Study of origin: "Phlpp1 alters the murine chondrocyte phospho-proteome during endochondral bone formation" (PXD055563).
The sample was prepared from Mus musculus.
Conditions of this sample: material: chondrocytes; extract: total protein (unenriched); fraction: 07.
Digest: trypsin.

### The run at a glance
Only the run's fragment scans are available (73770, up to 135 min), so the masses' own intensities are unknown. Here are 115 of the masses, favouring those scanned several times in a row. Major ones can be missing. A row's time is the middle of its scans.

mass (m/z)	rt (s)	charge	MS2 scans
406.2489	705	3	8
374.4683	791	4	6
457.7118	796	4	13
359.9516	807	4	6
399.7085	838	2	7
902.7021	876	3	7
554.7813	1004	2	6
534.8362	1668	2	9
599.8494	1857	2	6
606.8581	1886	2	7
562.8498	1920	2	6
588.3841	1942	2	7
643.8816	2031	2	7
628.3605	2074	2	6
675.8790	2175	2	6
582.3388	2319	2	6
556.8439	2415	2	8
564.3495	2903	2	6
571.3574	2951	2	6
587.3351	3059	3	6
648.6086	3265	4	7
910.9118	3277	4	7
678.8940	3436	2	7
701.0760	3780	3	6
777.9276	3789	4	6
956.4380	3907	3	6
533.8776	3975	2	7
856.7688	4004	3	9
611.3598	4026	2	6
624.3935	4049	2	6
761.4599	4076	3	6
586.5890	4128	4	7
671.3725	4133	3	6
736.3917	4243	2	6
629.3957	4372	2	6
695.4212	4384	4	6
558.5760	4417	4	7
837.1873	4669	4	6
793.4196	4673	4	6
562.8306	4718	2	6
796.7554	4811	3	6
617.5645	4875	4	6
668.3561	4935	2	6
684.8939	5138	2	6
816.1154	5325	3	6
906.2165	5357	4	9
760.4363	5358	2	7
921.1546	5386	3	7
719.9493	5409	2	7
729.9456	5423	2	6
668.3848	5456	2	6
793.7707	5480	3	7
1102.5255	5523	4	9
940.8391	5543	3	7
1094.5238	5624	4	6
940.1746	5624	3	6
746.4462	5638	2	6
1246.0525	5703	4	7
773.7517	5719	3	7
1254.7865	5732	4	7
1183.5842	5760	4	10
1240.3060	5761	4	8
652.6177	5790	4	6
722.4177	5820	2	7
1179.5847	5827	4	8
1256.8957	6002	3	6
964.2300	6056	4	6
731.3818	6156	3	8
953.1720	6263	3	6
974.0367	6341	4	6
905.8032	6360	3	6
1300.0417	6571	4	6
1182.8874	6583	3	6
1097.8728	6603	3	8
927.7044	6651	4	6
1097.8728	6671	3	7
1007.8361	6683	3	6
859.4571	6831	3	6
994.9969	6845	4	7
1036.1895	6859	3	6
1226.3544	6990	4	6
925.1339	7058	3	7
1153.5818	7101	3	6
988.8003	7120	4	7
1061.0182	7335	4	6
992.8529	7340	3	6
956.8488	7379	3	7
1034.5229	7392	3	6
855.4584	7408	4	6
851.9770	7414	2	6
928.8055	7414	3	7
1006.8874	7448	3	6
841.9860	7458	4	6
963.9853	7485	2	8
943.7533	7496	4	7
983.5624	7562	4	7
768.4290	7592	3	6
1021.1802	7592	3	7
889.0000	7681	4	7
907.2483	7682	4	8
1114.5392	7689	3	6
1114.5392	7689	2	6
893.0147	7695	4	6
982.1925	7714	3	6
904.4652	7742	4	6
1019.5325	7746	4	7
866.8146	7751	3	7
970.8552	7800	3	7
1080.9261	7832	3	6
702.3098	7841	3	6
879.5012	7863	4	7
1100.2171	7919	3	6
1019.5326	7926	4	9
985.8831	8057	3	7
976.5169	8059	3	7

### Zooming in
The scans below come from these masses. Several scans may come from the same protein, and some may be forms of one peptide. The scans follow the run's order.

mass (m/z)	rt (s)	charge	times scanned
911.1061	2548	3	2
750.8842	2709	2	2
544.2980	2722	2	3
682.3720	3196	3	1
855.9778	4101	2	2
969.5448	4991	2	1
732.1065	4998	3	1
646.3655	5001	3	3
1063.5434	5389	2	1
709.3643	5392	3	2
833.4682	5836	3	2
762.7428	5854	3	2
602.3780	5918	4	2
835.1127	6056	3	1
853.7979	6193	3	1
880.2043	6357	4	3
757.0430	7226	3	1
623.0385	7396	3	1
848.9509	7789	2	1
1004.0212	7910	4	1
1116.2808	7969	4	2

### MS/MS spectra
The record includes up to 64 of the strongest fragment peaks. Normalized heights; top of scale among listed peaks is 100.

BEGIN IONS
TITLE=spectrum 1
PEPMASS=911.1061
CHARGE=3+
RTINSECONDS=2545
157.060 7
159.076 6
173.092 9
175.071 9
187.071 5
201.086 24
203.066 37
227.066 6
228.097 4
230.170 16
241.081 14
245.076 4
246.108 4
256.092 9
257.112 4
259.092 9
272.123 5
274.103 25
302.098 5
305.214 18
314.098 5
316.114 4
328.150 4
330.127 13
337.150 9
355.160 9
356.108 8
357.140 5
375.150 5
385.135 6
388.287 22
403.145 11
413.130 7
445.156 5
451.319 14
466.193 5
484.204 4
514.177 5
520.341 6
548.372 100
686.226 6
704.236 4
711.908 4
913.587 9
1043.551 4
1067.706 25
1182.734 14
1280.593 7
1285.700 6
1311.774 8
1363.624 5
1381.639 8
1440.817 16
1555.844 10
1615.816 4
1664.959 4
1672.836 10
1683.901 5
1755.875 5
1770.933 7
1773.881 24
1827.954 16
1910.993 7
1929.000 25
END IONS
Top candidate: SDAEEDGVTGSQDEEDSK[TMTpro]PK[TMTpro] (99%)
Source protein: Calnexin (Canx, P35564)
Marked peaks:
int(TG)	159.076
int(AE-CO)	173.092
a2	175.071
int(DA)	187.071
int(AE)	201.086
b2	203.066
int(ED-H2O)	227.066
int(EE-H2O)	241.081
int(ED)	245.076
a3	246.108
b3-H2O	256.092
int(EE)	259.092
int(DGV)	272.123
b3	274.103
int(EDG)	302.098
tag ion	305.214
int(DAE)	316.114
int(AEE)	330.127
a4	375.150
b4-H2O	385.135
b4	403.145
int(DAEE)	445.156
y1	451.319
b5-H2O	514.177
int(SK[TMTpro])	520.341
y2	548.372
b7-H2O	686.226
b7	704.236
y7-H2O++	711.908
y4	1067.706
y5	1182.734
y6	1311.774
y7	1440.817
y8	1555.844
y9	1683.901
y10	1770.933
y11	1827.954
y12-H2O	1910.993
y12	1929.000

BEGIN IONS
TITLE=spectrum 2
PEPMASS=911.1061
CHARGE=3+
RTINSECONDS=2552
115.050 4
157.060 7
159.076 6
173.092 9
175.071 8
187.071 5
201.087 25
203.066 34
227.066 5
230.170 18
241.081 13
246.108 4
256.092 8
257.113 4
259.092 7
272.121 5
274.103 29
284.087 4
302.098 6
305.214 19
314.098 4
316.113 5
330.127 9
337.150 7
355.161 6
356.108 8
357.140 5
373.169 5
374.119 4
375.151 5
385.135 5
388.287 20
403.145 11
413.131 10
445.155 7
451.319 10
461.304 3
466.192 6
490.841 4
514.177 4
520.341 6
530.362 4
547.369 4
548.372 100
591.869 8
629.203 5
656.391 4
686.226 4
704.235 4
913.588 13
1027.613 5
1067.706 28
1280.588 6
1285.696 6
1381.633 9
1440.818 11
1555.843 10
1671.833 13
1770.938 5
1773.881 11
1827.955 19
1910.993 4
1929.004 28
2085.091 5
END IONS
The same precursor as scan 1 and at about the same time. Recurring here: scan 1's y1, y2, y4, y7, y8, y10, y11 and y12.
Top candidate: SDAEEDGVTGSQDEEDSK[TMTpro]PK[TMTpro] (99%)
Source protein: Calnexin (Canx, P35564)
Marked peaks:
int(TG)	159.076
int(AE-CO)	173.092
a2	175.071
int(DA)	187.071
int(AE)	201.087
b2	203.066
int(EE-H2O)	241.081
a3	246.108
b3-H2O	256.092
int(EE)	259.092
b3	274.103
int(EDG-H2O)	284.087
int(EDG)	302.098
tag ion	305.214
int(DAE)	316.113
int(AEE)	330.127
int(EED-H2O)	356.108
int(DGVT)	373.169
int(EED)	374.119
a4	375.151
b4-H2O	385.135
b4	403.145
int(DAEE)	445.155
y1	451.319
y3++	490.841
b5-H2O	514.177
int(SK[TMTpro])	520.341
y2-H2O	530.362
y2	548.372
y5++	591.869
b6-H2O	629.203
y6++	656.391
b7-H2O	686.226
b7	704.235
y4	1067.706
y7	1440.818
y8	1555.843
y10	1770.938
y11	1827.955
y12-H2O	1910.993
y12	1929.004
y14	2085.091

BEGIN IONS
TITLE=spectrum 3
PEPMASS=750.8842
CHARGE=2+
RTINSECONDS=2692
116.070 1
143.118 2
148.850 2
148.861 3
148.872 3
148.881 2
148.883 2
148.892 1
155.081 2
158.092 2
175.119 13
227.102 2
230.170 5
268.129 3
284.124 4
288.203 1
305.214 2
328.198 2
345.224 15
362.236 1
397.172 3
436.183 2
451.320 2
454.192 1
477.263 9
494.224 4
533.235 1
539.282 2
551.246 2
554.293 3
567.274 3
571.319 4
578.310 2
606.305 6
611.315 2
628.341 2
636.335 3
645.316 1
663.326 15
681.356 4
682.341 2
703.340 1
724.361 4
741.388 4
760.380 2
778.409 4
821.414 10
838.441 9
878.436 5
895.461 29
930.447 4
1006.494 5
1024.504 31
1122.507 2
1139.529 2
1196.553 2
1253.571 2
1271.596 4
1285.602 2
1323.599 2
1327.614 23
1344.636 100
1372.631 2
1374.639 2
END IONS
Top candidate: [TMTpro]-GDEGPP[Oxidation]GPEGLR (90%)
Source protein: Collagen alpha-1(VI) chain (Col6a1, Q04857)
Marked peaks:
int(GP)	155.081
y1-NH3	158.092
y1	175.119
int(PE)	227.102
int(GPP[Oxidation])	268.129
int(EGP)	284.124
y2	288.203
tag ion	305.214
y3-NH3	328.198
y3	345.224
b1	362.236
int(EGPP[Oxidation])	397.172
int(P[Oxidation]GPEG)	454.192
b2	477.263
int(PP[Oxidation]GPE)	494.224
int(PP[Oxidation]GPEG)	551.246
y5-NH3	554.293
int(P[Oxidation]GPEGL)	567.274
y5	571.319
a3	578.310
b3	606.305
y6-NH3	611.315
y6	628.341
b4-H2O	645.316
b4	663.326
y7-NH3	724.361
y7	741.388
b5	760.380
y8-NH3	821.414
y8	838.441
y9-NH3	878.436
y9	895.461
b7	930.447
y10-H2O	1006.494
y10	1024.504
y11-NH3	1122.507
y11	1139.529

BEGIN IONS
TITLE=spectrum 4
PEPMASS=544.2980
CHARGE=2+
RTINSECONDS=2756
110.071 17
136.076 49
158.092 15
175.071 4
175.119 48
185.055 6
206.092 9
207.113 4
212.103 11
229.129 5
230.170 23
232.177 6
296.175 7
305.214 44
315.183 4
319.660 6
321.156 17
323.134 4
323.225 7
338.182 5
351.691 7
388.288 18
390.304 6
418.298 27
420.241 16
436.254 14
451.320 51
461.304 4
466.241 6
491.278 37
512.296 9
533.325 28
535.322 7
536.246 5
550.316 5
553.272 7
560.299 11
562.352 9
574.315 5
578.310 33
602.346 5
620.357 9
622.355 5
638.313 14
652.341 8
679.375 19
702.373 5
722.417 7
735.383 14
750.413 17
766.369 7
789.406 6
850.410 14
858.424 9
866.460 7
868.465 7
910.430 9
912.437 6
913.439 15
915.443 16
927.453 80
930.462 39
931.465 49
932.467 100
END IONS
Top candidate: [TMTpro]-MVSGAYR (99%)
Source protein: Methylmalonyl-CoA mutase, mitochondrial (Mmut, P16332)
Marked peaks:
imm(Y)	136.076
y1-NH3	158.092
y1	175.119
tag ion	305.214
y2-NH3	321.156
y2	338.182
b1	436.254
y4	466.241
b2	535.322
y5-NH3	536.246
y5	553.272
b3	622.355
y6	652.341
b4	679.375
a5	722.417
b5	750.413

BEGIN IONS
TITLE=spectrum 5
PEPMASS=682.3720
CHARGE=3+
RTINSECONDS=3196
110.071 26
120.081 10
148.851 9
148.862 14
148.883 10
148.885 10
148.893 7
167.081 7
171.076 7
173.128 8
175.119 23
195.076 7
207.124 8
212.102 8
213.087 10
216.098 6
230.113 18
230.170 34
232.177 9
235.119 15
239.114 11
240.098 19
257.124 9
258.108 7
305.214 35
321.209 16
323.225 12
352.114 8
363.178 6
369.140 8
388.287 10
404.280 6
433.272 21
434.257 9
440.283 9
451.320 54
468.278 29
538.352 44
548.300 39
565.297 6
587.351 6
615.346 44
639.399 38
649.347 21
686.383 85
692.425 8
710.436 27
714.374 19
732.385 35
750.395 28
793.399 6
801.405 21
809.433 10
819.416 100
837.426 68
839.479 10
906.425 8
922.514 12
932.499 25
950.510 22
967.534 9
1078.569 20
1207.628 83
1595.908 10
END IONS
Top candidate: [TMTpro]-QDTTSIQQEATSK[TMTpro] (99%)
Source protein: CMP-sialic acid transporter (Slc35a1, Q61420)
Marked peaks:
int(QE-CO)	230.113
int(QE-H2O)	240.098
int(QQ)	257.124
int(QE)	258.108
tag ion	305.214
b1	433.272
y1	451.320
y2	538.352
b2	548.300
y3	639.399
b3	649.347
y4-H2O	692.425
y4	710.436
b4-H2O	732.385
b4	750.395
a5	809.433
b5-H2O	819.416
b5	837.426
y5	839.479
a6	922.514
b6-H2O	932.499
b6	950.510
y6	967.534
b7	1078.569

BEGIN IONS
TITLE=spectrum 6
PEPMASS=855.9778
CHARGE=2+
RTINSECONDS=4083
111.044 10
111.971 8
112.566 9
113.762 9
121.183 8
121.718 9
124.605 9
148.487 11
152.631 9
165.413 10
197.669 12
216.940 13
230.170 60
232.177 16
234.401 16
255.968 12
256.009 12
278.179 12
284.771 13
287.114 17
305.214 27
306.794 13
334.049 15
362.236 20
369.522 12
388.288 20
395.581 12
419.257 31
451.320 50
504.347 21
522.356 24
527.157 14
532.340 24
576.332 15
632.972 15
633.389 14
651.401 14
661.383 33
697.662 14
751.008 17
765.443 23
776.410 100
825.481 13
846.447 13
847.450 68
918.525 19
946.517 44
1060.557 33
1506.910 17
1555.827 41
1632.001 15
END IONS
Top candidate: [TMTpro]-GGLEDAVNEAK[TMTpro] (99%)
Source protein: Collagen alpha-1(VI) chain (Col6a1, Q04857)
Marked peaks:
tag ion	305.214
b1	362.236
b2	419.257
y1	451.320
a3	504.347
y2	522.356
b3	532.340
y3-H2O	633.389
y3	651.401
b4	661.383
y4	765.443
b5	776.410
b6	847.450
y6-NH3	918.525
b7	946.517
b8	1060.557

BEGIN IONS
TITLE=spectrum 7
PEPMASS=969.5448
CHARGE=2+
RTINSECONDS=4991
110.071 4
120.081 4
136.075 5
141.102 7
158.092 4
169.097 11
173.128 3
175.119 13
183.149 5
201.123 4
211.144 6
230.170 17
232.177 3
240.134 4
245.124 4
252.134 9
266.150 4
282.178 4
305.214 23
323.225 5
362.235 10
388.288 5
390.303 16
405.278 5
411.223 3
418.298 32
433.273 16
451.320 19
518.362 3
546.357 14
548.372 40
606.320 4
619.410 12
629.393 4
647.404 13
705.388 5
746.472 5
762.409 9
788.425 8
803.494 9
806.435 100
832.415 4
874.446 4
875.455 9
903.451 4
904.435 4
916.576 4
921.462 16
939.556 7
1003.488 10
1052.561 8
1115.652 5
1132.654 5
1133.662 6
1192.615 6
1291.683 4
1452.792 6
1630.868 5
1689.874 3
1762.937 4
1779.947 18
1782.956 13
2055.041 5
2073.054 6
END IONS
Top candidate: [TMTpro]-GALTVGITN[Deamidated]TVGSSISR (99%)
Source protein: Glutamine--fructose-6-phosphate aminotransferase [isomerizing] 1 (Gfpt1, P47856) (or a close relative)
Marked peaks:
y1-NH3	158.092
int(TV-CO)	173.128
y1	175.119
int(TV)	201.123
y2-NH3	245.124
tag ion	305.214
b1	362.235
a2	405.278
b2	433.273
a3	518.362
b3	546.357
y6	606.320
a4	619.410
b4-H2O	629.393
b4	647.404
y7	705.388
b5	746.472
y8-H2O	788.425
b6	803.494
y8	806.435
y9-H2O	903.451
y9-NH3	904.435
b7	916.576
y9	921.462
b9	1132.654
b9 iso1	1133.662
y12	1192.615
y13	1291.683

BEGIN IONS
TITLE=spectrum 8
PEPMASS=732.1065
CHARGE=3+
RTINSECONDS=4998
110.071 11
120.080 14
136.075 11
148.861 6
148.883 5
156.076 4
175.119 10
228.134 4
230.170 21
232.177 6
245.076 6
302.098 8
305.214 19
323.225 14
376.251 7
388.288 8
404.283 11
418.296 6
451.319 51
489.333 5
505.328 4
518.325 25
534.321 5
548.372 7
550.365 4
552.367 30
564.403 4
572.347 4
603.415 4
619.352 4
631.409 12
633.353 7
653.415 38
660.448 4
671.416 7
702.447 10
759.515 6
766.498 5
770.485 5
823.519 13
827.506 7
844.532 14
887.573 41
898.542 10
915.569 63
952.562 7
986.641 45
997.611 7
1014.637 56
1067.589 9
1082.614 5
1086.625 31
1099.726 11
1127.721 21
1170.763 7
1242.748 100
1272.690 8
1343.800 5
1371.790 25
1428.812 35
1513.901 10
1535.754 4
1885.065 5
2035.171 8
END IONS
Top candidate: [TMTpro]-RQVVGAVIDEGLTTK[TMTpro] (99%)
Source protein: Uncharacterized protein C11orf98 homolog (Q9D937)
Marked peaks:
int(QV)	228.134
int(DE)	245.076
int(DEG)	302.098
tag ion	305.214
y1	451.319
y2	552.367
b2-NH3	572.347
y3	653.415
a3	660.448
b3-NH3	671.416
y4	766.498
b4-NH3	770.485
y5	823.519
b5-NH3	827.506
b5	844.532
a6	887.573
b6-NH3	898.542
b6	915.569
y6	952.562
a7	986.641
b7-NH3	997.611
b7	1014.637
y7	1067.589
a8	1099.726
b8	1127.721
b9	1242.748
a10	1343.800
b10	1371.790
b11	1428.812

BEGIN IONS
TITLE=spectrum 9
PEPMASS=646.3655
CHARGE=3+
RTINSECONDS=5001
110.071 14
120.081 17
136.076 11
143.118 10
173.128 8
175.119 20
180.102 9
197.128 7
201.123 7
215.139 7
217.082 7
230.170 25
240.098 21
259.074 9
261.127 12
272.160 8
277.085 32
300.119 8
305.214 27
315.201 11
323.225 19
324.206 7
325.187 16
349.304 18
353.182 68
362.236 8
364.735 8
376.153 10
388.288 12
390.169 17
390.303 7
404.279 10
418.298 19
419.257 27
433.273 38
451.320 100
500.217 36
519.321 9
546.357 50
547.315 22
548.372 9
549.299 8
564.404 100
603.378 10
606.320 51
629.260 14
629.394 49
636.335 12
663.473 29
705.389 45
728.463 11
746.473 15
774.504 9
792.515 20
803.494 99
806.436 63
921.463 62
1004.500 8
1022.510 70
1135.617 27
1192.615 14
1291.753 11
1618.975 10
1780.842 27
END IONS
Against scan 7, this peptide measures about 1.00 Da lighter. The peaks in common include scan 7's b2, b3, b5, b6, y1, y6, y7 and y8.
Top candidate: [TMTpro]-GALTVGITNTVGSSISR (90%)
Source protein: Glutamine--fructose-6-phosphate aminotransferase [isomerizing] 1 (Gfpt1, P47856) (or a close relative)
Marked peaks:
y1	175.119
int(GIT)	272.160
tag ion	305.214
b1	362.236
b2	433.273
b3	546.357
y5	549.299
y6	606.320
b4-H2O	629.394
y7	705.389
b5-H2O	728.463
b5	746.473
b6	803.494
y8	806.436
y10-NH3	1004.500

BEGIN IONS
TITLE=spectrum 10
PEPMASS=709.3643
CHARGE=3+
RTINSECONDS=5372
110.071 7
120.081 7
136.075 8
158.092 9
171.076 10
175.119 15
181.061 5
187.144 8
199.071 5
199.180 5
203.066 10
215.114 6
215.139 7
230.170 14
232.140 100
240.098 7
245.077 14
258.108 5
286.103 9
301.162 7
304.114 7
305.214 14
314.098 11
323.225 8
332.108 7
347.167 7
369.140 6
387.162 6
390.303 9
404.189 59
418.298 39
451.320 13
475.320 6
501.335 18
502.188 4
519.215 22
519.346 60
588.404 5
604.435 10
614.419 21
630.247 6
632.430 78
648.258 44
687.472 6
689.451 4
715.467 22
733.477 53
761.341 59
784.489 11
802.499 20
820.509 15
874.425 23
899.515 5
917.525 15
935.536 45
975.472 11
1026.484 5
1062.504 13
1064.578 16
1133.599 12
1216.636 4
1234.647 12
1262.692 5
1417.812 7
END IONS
Top candidate: [TMTpro]-LTLTSDESTLIEDGN[Deamidated]GR (99%)
Source protein: Serine incorporator 1 (Serinc1, Q9QZI8)
Marked peaks:
y1-NH3	158.092
y1	175.119
int(TL-CO)	187.144
int(SD)	203.066
y2-NH3	215.114
int(TL)	215.139
y2	232.140
int(DE)	245.077
int(TSD-H2O)	286.103
int(TSD)	304.114
tag ion	305.214
int(SDE-H2O)	314.098
int(SDE)	332.108
y3	347.167
y4-NH3	387.162
a1	390.303
y4	404.189
b1	418.298
b2-H2O	501.335
y5-NH3	502.188
y5	519.215
b2	519.346
a3	604.435
b3-H2O	614.419
y6-H2O	630.247
b3	632.430
y6	648.258
b4-H2O	715.467
b4	733.477
y7	761.341
b5-H2O	802.499
b5	820.509
y8	874.425
b6-H2O	917.525
b6	935.536
y9	975.472
y10	1062.504
b7	1064.578
b8-H2O	1133.599
b9-H2O	1234.647

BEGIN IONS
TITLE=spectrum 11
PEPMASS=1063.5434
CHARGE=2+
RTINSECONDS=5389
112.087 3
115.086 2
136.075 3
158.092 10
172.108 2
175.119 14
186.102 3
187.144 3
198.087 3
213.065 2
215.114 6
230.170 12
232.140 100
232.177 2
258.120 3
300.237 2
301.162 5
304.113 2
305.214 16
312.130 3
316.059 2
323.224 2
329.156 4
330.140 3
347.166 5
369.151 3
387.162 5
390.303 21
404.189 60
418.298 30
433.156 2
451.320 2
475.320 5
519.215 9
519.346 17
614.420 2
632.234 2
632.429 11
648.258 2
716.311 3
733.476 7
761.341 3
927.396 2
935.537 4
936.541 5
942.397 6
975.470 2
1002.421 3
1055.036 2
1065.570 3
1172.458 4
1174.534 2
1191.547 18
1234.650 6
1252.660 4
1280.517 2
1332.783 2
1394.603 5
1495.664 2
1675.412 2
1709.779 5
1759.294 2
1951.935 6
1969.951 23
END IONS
The same neutral mass as scan 10, at another charge and at about the same time. Recurring here: scan 10's y1, y2, y3, y4, y5, y6, y7 and y9.
Top candidate: [TMTpro]-LTLTSDESTLIEDGN[Deamidated]GR (99%)
Source protein: Serine incorporator 1 (Serinc1, Q9QZI8)
Marked peaks:
imm(R-NH3)	112.087
y1-NH3	158.092
y1	175.119
y2-NH3	215.114
y2	232.140
int(TSD)	304.113
tag ion	305.214
y3-H2O	329.156
y3-NH3	330.140
y3	347.166
y4-NH3	387.162
a1	390.303
y4	404.189
b1	418.298
int(TSDE)	433.156
y5	519.215
b2	519.346
b3-H2O	614.420
b3	632.429
y6	648.258
b4	733.476
y7	761.341
b6	935.537
b6 iso1	936.541
y9	975.470
precursor-NH3++	1055.036
y11	1191.547
b9-H2O	1234.650
b9	1252.660

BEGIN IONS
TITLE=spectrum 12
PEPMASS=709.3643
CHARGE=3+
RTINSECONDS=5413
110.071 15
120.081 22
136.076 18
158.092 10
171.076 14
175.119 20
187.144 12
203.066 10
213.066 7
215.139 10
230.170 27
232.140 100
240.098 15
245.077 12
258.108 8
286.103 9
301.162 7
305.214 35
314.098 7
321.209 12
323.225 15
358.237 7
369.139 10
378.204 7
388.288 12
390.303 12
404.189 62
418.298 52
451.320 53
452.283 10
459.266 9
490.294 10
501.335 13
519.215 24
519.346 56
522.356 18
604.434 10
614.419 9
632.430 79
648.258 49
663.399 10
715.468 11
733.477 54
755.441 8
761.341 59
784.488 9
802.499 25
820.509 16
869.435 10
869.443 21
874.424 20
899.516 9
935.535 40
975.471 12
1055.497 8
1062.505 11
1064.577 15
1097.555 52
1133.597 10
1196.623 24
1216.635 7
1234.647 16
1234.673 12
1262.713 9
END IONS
Same precursor as scan 10. Shared peaks include scan 10's y2, y4, y5, y6, y7, y8, y9 and y10.
Top candidate: [TMTpro]-LTLTSDESTLIEDGN[Deamidated]GR (98%)
Source protein: Serine incorporator 1 (Serinc1, Q9QZI8)
Marked peaks:
y1-NH3	158.092
y1	175.119
int(TL-CO)	187.144
int(SD)	203.066
int(TL)	215.139
y2	232.140
int(DE)	245.077
tag ion	305.214
a1	390.303
y4	404.189
b1	418.298
b2-H2O	501.335
y5	519.215
b2	519.346
a3	604.434
b3-H2O	614.419
b3	632.430
y6	648.258
b4-H2O	715.468
b4	733.477
y7	761.341
b5-H2O	802.499
b5	820.509
y8	874.424
b6	935.535
y9	975.471
y10	1062.505
b7	1064.577
b8-H2O	1133.597
b9-H2O	1234.647

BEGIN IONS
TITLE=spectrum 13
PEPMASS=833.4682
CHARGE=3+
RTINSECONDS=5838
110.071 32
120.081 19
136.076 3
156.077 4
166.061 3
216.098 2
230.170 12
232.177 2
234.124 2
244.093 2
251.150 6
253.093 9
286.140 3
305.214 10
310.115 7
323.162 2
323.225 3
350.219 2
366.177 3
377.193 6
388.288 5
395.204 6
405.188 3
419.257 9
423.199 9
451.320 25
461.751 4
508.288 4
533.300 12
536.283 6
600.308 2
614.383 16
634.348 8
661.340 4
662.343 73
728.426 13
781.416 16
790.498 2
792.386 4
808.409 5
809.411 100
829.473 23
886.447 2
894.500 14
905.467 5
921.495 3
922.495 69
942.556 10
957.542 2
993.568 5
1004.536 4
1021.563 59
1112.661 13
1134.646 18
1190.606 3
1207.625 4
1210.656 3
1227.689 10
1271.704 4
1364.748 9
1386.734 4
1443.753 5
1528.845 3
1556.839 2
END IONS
Top candidate: [TMTpro]-NNEFIVIHN[Deamidated]GIITNYK[TMTpro] (99%)
Source protein: Glutamine--fructose-6-phosphate aminotransferase [isomerizing] 1 (Gfpt1, P47856)
Marked peaks:
imm(H)	110.071
imm(F)	120.081
imm(Y)	136.076
int(TN)	216.098
int(NE)	244.093
int(IH)	251.150
int(HN[Deamidated])	253.093
int(N[Deamidated]GI)	286.140
tag ion	305.214
int(HN[Deamidated]G)	310.115
int(VIH)	350.219
int(IHN[Deamidated])	366.177
b1	419.257
int(IHN[Deamidated]G)	423.199
y1	451.320
b2	533.300
y2	614.383
a3	634.348
b3	662.343
y3	728.426
a4	781.416
b4-NH3	792.386
b4	809.411
y4	829.473
a5	894.500
b5-NH3	905.467
b5	922.495
y5	942.556
a6	993.568
b6-NH3	1004.536
b6	1021.563
y7	1112.661
b7	1134.646
y8-NH3	1210.656
y8	1227.689
b8	1271.704
y9	1364.748
b9	1386.734
b10	1443.753
a11	1528.845
b11	1556.839

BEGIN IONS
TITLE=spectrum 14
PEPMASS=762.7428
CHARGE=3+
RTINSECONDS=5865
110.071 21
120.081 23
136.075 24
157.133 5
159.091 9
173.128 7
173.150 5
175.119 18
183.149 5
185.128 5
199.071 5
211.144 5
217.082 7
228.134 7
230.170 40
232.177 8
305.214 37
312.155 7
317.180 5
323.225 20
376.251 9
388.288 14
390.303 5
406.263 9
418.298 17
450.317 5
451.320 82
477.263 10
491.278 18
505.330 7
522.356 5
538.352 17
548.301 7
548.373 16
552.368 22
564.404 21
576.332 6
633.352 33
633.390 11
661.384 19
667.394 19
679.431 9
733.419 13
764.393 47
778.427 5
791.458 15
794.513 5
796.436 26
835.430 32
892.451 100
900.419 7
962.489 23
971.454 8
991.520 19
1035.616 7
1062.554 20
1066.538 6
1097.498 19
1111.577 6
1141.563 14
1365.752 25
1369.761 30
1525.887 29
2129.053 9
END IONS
Top candidate: [TMTpro]-GDVGMAGVAIDTVEDTK[TMTpro] (99%)
Source protein: Methylmalonyl-CoA mutase, mitochondrial (Mmut, P16332)
Marked peaks:
int(AGV)	228.134
tag ion	305.214
y1	451.320
b2	477.263
y2	552.368
b3	576.332
b4	633.352
y3	667.394
b5	764.393
y4-H2O	778.427
y4	796.436
b6	835.430
b7	892.451
b8	991.520
b9	1062.554
y7	1111.577

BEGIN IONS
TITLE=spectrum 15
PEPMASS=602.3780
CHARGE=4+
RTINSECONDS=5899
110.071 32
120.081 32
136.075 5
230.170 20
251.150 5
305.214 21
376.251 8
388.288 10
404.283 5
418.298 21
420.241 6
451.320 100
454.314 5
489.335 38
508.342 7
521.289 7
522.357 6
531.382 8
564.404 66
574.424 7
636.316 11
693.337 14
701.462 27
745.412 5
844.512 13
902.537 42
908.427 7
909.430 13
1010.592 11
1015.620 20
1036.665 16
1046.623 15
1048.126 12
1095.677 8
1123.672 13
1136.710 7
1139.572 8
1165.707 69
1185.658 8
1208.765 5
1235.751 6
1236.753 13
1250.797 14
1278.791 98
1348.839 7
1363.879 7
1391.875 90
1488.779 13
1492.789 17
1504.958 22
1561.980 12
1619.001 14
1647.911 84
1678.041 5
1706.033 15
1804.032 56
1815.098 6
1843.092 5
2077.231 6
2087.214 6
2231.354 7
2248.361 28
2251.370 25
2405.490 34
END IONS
Top candidate: [TMTpro]-K[TMTpro]GLEELLIGGSHLK[TMTpro] (99%)
Source protein: Collagen alpha-1(VI) chain (Col6a1, Q04857)
Marked peaks:
imm(H)	110.071
int(HL)	251.150
tag ion	305.214
y1	451.320
b3++	454.314
y2	564.404
y3	701.462
b11-H2O++	844.512
y6	902.537
y7	1015.620
b4	1036.665
b5	1165.707
a6	1250.797
b6	1278.791
a7	1363.879
b7	1391.875
b8	1504.958
b9	1561.980
b10	1619.001
a11	1678.041
b11	1706.033
a12	1815.098
b12	1843.092

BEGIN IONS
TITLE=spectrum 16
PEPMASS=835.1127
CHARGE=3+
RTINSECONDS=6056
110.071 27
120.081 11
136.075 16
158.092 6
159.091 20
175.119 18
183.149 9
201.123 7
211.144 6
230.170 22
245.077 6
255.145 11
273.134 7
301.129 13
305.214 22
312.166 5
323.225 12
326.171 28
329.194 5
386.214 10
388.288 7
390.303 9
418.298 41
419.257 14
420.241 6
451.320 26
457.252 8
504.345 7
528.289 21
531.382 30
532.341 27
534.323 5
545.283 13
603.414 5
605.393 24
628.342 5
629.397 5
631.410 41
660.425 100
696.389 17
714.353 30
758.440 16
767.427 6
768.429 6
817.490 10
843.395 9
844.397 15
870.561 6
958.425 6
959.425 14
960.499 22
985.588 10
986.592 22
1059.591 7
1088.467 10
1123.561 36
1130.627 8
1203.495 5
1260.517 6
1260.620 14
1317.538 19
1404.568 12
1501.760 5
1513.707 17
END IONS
Top candidate: [TMTpro]-NLVWNAGALHYSDEVEIIR (99%)
Source protein: Collagen alpha-1(VI) chain (Col6a1, Q04857)
Marked peaks:
imm(H)	110.071
imm(Y)	136.075
y1-NH3	158.092
imm(W)	159.091
y1	175.119
tag ion	305.214
b1	419.257
a2	504.345
b2	532.341
a3	603.414
y5	629.397
b3	631.410
y6	758.440
b4	817.490
y8	960.499
b7	1059.591
y9	1123.561
b8	1130.627
y10	1260.620
y13	1501.760
Looks chimeric with: [TMTpro]-LLEPLDLSGGDEDEGEAAGGPR, 3+, precursor 834.42. Ions: y3 329.194, y4 386.214, y5 457.252, y6 528.289, b2 531.382, b3 660.425, y8 714.353, y9 843.395, b5 870.561, y10 958.425, b6 985.588

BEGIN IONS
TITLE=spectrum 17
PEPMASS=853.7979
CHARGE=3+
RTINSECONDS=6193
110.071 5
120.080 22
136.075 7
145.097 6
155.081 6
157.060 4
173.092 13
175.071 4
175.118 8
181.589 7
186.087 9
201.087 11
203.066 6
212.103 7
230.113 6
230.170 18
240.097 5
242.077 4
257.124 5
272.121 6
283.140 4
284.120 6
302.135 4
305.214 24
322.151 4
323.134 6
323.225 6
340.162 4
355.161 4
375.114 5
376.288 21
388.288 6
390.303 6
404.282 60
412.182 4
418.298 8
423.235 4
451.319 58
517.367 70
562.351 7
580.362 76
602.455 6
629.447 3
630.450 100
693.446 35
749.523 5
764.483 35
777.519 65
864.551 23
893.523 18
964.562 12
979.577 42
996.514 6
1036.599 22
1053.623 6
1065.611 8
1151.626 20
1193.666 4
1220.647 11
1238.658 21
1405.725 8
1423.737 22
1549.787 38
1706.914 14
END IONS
Top candidate: [TMTpro]-VLLFSDGN[Deamidated]SQGATAEAIEK[TMTpro] (99%)
Source protein: Collagen alpha-1(VI) chain (Col6a1, Q04857)
Marked peaks:
imm(F)	120.080
int(AT-CO)	145.097
int(AT-H2O)	155.081
int(AT)	173.092
int(SD-CO)	175.071
int(QG)	186.087
int(AE)	201.087
int(SD)	203.066
int(GAT-H2O)	212.103
int(GAT)	230.113
int(QGA)	257.124
int(AEA)	272.121
int(TAE)	302.135
tag ion	305.214
int(SDGN[Deamidated])	375.114
a1	376.288
b1	404.282
y1	451.319
b2	517.367
y2-H2O	562.351
y2	580.362
a3	602.455
b3	630.450
y3	693.446
a4	749.523
y4	764.483
b4	777.519
b5	864.551
y5	893.523
y6	964.562
b6	979.577
b7	1036.599
y7	1065.611
b8	1151.626
y9	1193.666
b9-H2O	1220.647
b9	1238.658
b11-H2O	1405.725
b11	1423.737

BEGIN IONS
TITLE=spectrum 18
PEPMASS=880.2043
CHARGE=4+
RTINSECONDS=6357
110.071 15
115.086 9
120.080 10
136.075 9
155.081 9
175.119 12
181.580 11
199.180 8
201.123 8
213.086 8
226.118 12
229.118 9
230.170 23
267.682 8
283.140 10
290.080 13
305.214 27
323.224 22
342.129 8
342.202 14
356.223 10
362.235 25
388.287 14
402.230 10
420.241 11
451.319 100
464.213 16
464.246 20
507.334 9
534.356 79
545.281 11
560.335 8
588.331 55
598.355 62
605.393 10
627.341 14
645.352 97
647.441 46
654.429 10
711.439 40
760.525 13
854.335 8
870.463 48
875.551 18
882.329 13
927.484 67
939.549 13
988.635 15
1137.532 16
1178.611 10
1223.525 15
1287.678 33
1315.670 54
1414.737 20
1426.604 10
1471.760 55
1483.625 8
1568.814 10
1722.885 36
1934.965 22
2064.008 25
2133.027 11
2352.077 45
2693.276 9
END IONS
Top candidate: [TMTpro]-GPEGPQGPPGHVGPPGPDEC[Carbamidomethyl]EILDIIM[Oxidation]K[TMTpro] (99%)
Source protein: Collagen alpha-1(VI) chain (Col6a1, Q04857)
Marked peaks:
imm(H)	110.071
int(GP)	155.081
int(LD-CO)	201.123
int(PD)	213.086
int(PQ)	226.118
int(LD)	229.118
int(GPQ)	283.140
int(EC[Carbamidomethyl])	290.080
tag ion	305.214
int(PDE)	342.129
int(ILD)	342.202
y3++	356.223
b1	362.235
y1	451.319
int(PPGPD)	464.213
y2-CH4SO	534.356
int(PPGHVG)	545.281
a3	560.335
b3	588.331
y2	598.355
b4-H2O	627.341
b4	645.352
y3-CH4SO	647.441
y3	711.439
y4-CH4SO	760.525
b6	870.463
y5-CH4SO	875.551
b7	927.484
y5	939.549
y6-CH4SO	988.635
b10	1178.611
a11	1287.678
b11	1315.670
b12	1414.737
b13	1471.760
b14	1568.814
b16	1722.885
b18	1934.965
b19	2064.008

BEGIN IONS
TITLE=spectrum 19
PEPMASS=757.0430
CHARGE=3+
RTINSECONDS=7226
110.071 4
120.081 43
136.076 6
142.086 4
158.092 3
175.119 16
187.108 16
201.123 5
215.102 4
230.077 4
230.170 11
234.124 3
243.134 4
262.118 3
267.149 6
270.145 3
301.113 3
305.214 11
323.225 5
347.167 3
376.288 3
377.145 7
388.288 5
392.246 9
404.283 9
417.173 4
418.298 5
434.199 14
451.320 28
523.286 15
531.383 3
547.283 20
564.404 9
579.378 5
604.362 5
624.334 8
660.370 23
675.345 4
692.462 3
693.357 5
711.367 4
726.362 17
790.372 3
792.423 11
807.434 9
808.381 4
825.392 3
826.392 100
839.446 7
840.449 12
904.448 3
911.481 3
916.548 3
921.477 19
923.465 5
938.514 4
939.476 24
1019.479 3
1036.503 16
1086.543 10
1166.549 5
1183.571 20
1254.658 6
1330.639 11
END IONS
Top candidate: [TMTpro]-SMTSDIFFDNFIISGDR (99%)
Source protein: Calnexin (Canx, P35564)
Marked peaks:
imm(F)	120.081
y1-NH3	158.092
y1	175.119
int(IS)	201.123
int(DN)	230.077
int(NF-CO)	234.124
int(NF)	262.118
tag ion	305.214
y3	347.167
int(FDN)	377.145
b1	392.246
y4-NH3	417.173
y4	434.199
b2	523.286
y5	547.283
b3	624.334
y6	660.370
b4-H2O	693.357
b4	711.367
y7	807.434
b5-H2O	808.381
b5	826.392
y8-NH3	904.448
a6	911.481
y8	921.477
b6	939.476
y9-NH3	1019.479
y9	1036.503
b7	1086.543
y10-NH3	1166.549
y10	1183.571
y11	1330.639

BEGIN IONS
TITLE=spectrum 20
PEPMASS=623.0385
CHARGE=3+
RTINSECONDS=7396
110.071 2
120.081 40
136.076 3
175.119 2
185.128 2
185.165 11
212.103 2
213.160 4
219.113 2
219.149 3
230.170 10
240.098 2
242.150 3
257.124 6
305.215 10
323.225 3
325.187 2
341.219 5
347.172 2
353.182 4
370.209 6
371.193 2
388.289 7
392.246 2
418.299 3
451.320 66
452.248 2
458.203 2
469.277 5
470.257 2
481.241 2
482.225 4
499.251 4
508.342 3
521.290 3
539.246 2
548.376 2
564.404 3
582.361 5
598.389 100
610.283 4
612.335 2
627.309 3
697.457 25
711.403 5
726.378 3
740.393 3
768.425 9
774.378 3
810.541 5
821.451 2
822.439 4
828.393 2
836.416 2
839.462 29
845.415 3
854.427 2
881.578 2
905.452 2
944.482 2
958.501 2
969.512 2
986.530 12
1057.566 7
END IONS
Top candidate: VIQQLEGAFALVFK[TMTpro] (99%)
Source protein: Glutamine--fructose-6-phosphate aminotransferase [isomerizing] 1 (Gfpt1, P47856) (or a close relative)
Marked peaks:
imm(F)	120.081
int(AL)	185.128
a2	185.165
b2	213.160
int(AF)	219.113
int(IQ)	242.150
int(QQ)	257.124
tag ion	305.215
b3	341.219
int(GAFA)	347.172
int(QLE-H2O)	353.182
int(IQQ)	370.209
int(QLE)	371.193
y1	451.320
b4-NH3	452.248
b4	469.277
int(QQLE)	499.251
b5	582.361
y2	598.389
y3	697.457
b6	711.403
b7	768.425
y4	810.541
b8-H2O	821.451
b8-NH3	822.439
b8	839.462
y5	881.578
b9-NH3	969.512
b9	986.530
b10	1057.566

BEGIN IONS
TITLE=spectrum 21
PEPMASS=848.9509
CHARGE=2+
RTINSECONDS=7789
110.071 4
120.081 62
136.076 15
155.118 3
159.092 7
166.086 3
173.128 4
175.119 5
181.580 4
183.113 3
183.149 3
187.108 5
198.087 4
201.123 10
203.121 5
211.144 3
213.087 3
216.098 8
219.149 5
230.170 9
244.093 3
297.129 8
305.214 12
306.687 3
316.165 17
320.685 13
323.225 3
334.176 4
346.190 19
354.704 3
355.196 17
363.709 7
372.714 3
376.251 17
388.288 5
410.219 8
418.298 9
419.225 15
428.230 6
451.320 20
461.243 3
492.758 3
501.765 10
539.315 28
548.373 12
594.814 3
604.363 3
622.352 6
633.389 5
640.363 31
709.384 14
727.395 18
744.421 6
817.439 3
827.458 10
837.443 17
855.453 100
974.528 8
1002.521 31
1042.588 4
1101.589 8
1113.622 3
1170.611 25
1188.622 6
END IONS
Top candidate: [TMTpro]-AYTSQFVSLVMF (99%)
Source protein: Glutamine--fructose-6-phosphate aminotransferase [isomerizing] 1 (Gfpt1, P47856)
Marked peaks:
imm(F)	120.081
imm(Y)	136.076
y1	166.086
int(SL-CO)	173.128
int(SL-H2O)	183.113
int(VS)	187.108
int(SQ-H2O)	198.087
int(SL)	201.123
int(SQ)	216.098
y2	297.129
tag ion	305.214
int(FVS-H2O)	316.165
int(FVS)	334.176
b1	376.251
b2	539.315
b3-H2O	622.352
b3	640.363
b4-H2O	709.384
b4	727.395
a5	827.458
b5-H2O	837.443
b5	855.453
a6	974.528
b6	1002.521
b7	1101.589
b8-H2O	1170.611
b8	1188.622

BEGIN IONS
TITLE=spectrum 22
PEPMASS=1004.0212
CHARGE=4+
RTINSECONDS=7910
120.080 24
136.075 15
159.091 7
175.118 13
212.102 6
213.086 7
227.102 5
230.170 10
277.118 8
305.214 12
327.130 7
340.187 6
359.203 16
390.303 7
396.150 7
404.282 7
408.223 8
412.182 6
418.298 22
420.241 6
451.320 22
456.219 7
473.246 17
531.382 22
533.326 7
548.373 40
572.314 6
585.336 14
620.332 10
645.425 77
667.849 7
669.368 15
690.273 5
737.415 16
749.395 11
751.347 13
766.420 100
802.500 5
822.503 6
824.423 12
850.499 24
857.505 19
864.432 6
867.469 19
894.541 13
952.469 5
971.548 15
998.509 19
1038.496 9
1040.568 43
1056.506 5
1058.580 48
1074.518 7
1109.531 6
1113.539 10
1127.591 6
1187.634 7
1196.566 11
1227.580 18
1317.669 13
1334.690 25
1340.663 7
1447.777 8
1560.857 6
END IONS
Top candidate: [TMTpro]-ILNPDNSFEILVDQSVVNSGNLLNDMTPPVNPSR (99%)
Source protein: Calnexin (Canx, P35564)
Marked peaks:
imm(F)	120.080
y1	175.118
int(NP)	212.102
int(PD)	213.086
int(FE)	277.118
tag ion	305.214
int(NPD)	327.130
y3	359.203
a1	390.303
int(PPVN)	408.223
b1	418.298
y4-NH3	456.219
y4	473.246
b2	531.382
y5	572.314
b3	645.425
y6	669.368
int(PDNSFE)	690.273
y7-NH3	749.395
y7	766.420
b5	857.505
y8	867.469
b6	971.548
y9	998.509
b7-H2O	1040.568
b7	1058.580
y10	1113.539
b8-H2O	1187.634
y11	1227.580
b9-NH3	1317.669
b9	1334.690
y12	1340.663
b10	1447.777
b11	1560.857

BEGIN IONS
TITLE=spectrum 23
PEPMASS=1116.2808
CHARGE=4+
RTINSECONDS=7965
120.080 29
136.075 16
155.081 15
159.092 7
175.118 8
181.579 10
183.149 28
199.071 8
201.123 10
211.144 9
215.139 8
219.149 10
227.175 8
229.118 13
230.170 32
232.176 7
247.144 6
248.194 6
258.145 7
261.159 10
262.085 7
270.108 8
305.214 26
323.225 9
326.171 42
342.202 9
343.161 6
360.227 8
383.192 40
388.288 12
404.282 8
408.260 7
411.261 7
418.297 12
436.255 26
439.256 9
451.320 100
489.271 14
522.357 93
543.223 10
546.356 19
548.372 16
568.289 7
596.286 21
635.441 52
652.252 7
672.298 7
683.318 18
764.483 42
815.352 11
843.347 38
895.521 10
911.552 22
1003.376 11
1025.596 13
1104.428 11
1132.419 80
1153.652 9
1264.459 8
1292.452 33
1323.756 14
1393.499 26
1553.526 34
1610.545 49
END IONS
Top candidate: [TMTpro]-MC[Carbamidomethyl]SC[Carbamidomethyl]C[Carbamidomethyl]EC[Carbamidomethyl]TC[Carbamidomethyl]GPIDILFVLDSSESIGLQNFEIAK[TMTpro] (99%)
Source protein: Collagen alpha-1(VI) chain (Col6a1, Q04857)
Marked peaks:
imm(F)	120.080
int(GP)	155.081
int(PI-CO)	183.149
int(SI)	201.123
int(PI)	211.144
int(FV-CO)	219.149
int(IL)	227.175
int(ID)	229.118
int(FV)	247.144
int(SIG)	258.145
int(LF)	261.159
int(C[Carbamidomethyl]T)	262.085
tag ion	305.214
int(PID)	326.171
int(IDI)	342.202
int(LFV)	360.227
int(GPID)	383.192
a1	408.260
b1	436.255
int(PIDI)	439.256
y1	451.320
int(DILF)	489.271
y2	522.357
a2	568.289
b2	596.286
y3	635.441
b3	683.318
y4	764.483
a4	815.352
b4	843.347
y5	911.552
b5	1003.376
y6	1025.596
a6	1104.428
b6	1132.419
y7	1153.652
a7	1264.459
b7	1292.452
y9	1323.756
b8	1393.499
b9	1553.526
b10	1610.545

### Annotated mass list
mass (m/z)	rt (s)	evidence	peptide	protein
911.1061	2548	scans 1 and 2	SDAEEDGVTGSQDEEDSK[TMTpro]PK[TMTpro]	Canx
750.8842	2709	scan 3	[TMTpro]-GDEGPP[Oxidation]GPEGLR	Col6a1
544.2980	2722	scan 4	[TMTpro]-MVSGAYR	Mmut
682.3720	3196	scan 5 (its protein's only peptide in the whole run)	[TMTpro]-QDTTSIQQEATSK[TMTpro]	Slc35a1 (rests on one peptide)
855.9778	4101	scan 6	[TMTpro]-GGLEDAVNEAK[TMTpro]	Col6a1
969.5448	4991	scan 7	[TMTpro]-GALTVGITN[Deamidated]TVGSSISR	Gfpt1 (or a close relative)
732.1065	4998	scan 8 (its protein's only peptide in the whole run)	[TMTpro]-RQVVGAVIDEGLTTK[TMTpro]	Uncharacterized protein C11orf98 homolog (Q9D937) (rests on one peptide)
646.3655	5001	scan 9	[TMTpro]-GALTVGITNTVGSSISR	Gfpt1 (or a close relative)
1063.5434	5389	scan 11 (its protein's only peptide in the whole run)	[TMTpro]-LTLTSDESTLIEDGN[Deamidated]GR	Serinc1 (rests on one peptide)
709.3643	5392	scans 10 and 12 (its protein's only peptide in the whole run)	[TMTpro]-LTLTSDESTLIEDGN[Deamidated]GR	Serinc1 (rests on one peptide)
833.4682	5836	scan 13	[TMTpro]-NNEFIVIHN[Deamidated]GIITNYK[TMTpro]	Gfpt1
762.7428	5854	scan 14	[TMTpro]-GDVGMAGVAIDTVEDTK[TMTpro]	Mmut
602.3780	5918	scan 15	[TMTpro]-K[TMTpro]GLEELLIGGSHLK[TMTpro]	Col6a1
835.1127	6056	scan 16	[TMTpro]-NLVWNAGALHYSDEVEIIR	Col6a1
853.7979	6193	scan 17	[TMTpro]-VLLFSDGN[Deamidated]SQGATAEAIEK[TMTpro]	Col6a1
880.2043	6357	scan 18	[TMTpro]-GPEGPQGPPGHVGPPGPDEC[Carbamidomethyl]EILDIIM[Oxidation]K[TMTpro]	Col6a1
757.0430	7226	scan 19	[TMTpro]-SMTSDIFFDNFIISGDR	Canx
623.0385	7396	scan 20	VIQQLEGAFALVFK[TMTpro]	Gfpt1 (or a close relative)
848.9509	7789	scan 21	[TMTpro]-AYTSQFVSLVMF	Gfpt1
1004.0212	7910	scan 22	[TMTpro]-ILNPDNSFEILVDQSVVNSGNLLNDMTPPVNPSR	Canx
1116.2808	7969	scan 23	[TMTpro]-MC[Carbamidomethyl]SC[Carbamidomethyl]C[Carbamidomethyl]EC[Carbamidomethyl]TC[Carbamidomethyl]GPIDILFVLDSSESIGLQNFEIAK[TMTpro]	Col6a1

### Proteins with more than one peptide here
- Scans 1, 2, 19 and 22: 3 peptides of Calnexin (Canx, P35564). These scans cover residues 242-275, 429-445 and 553-572 of its 591 residues.
- Scans 3, 6, 15, 16, 17, 18 and 23: 7 peptides of Collagen alpha-1(VI) chain (Col6a1, Q04857). These scans cover residues 82-100, 134-147, 169-179, 478-489, 574-634 and 936-954 of its 1025 residues.
- Scans 4 and 14: 2 peptides of Methylmalonyl-CoA mutase, mitochondrial (Mmut, P16332). These scans cover residues 153-169 and 580-586 of its 748 residues.
- Scans 7, 9, 13, 20 and 21: 4 peptides of Glutamine--fructose-6-phosphate aminotransferase [isomerizing] 1 (Gfpt1, P47856). These scans cover residues 115-130, 177-190, 456-472 and 493-504 of its 697 residues. 2 of the peptides could also come from a close relative.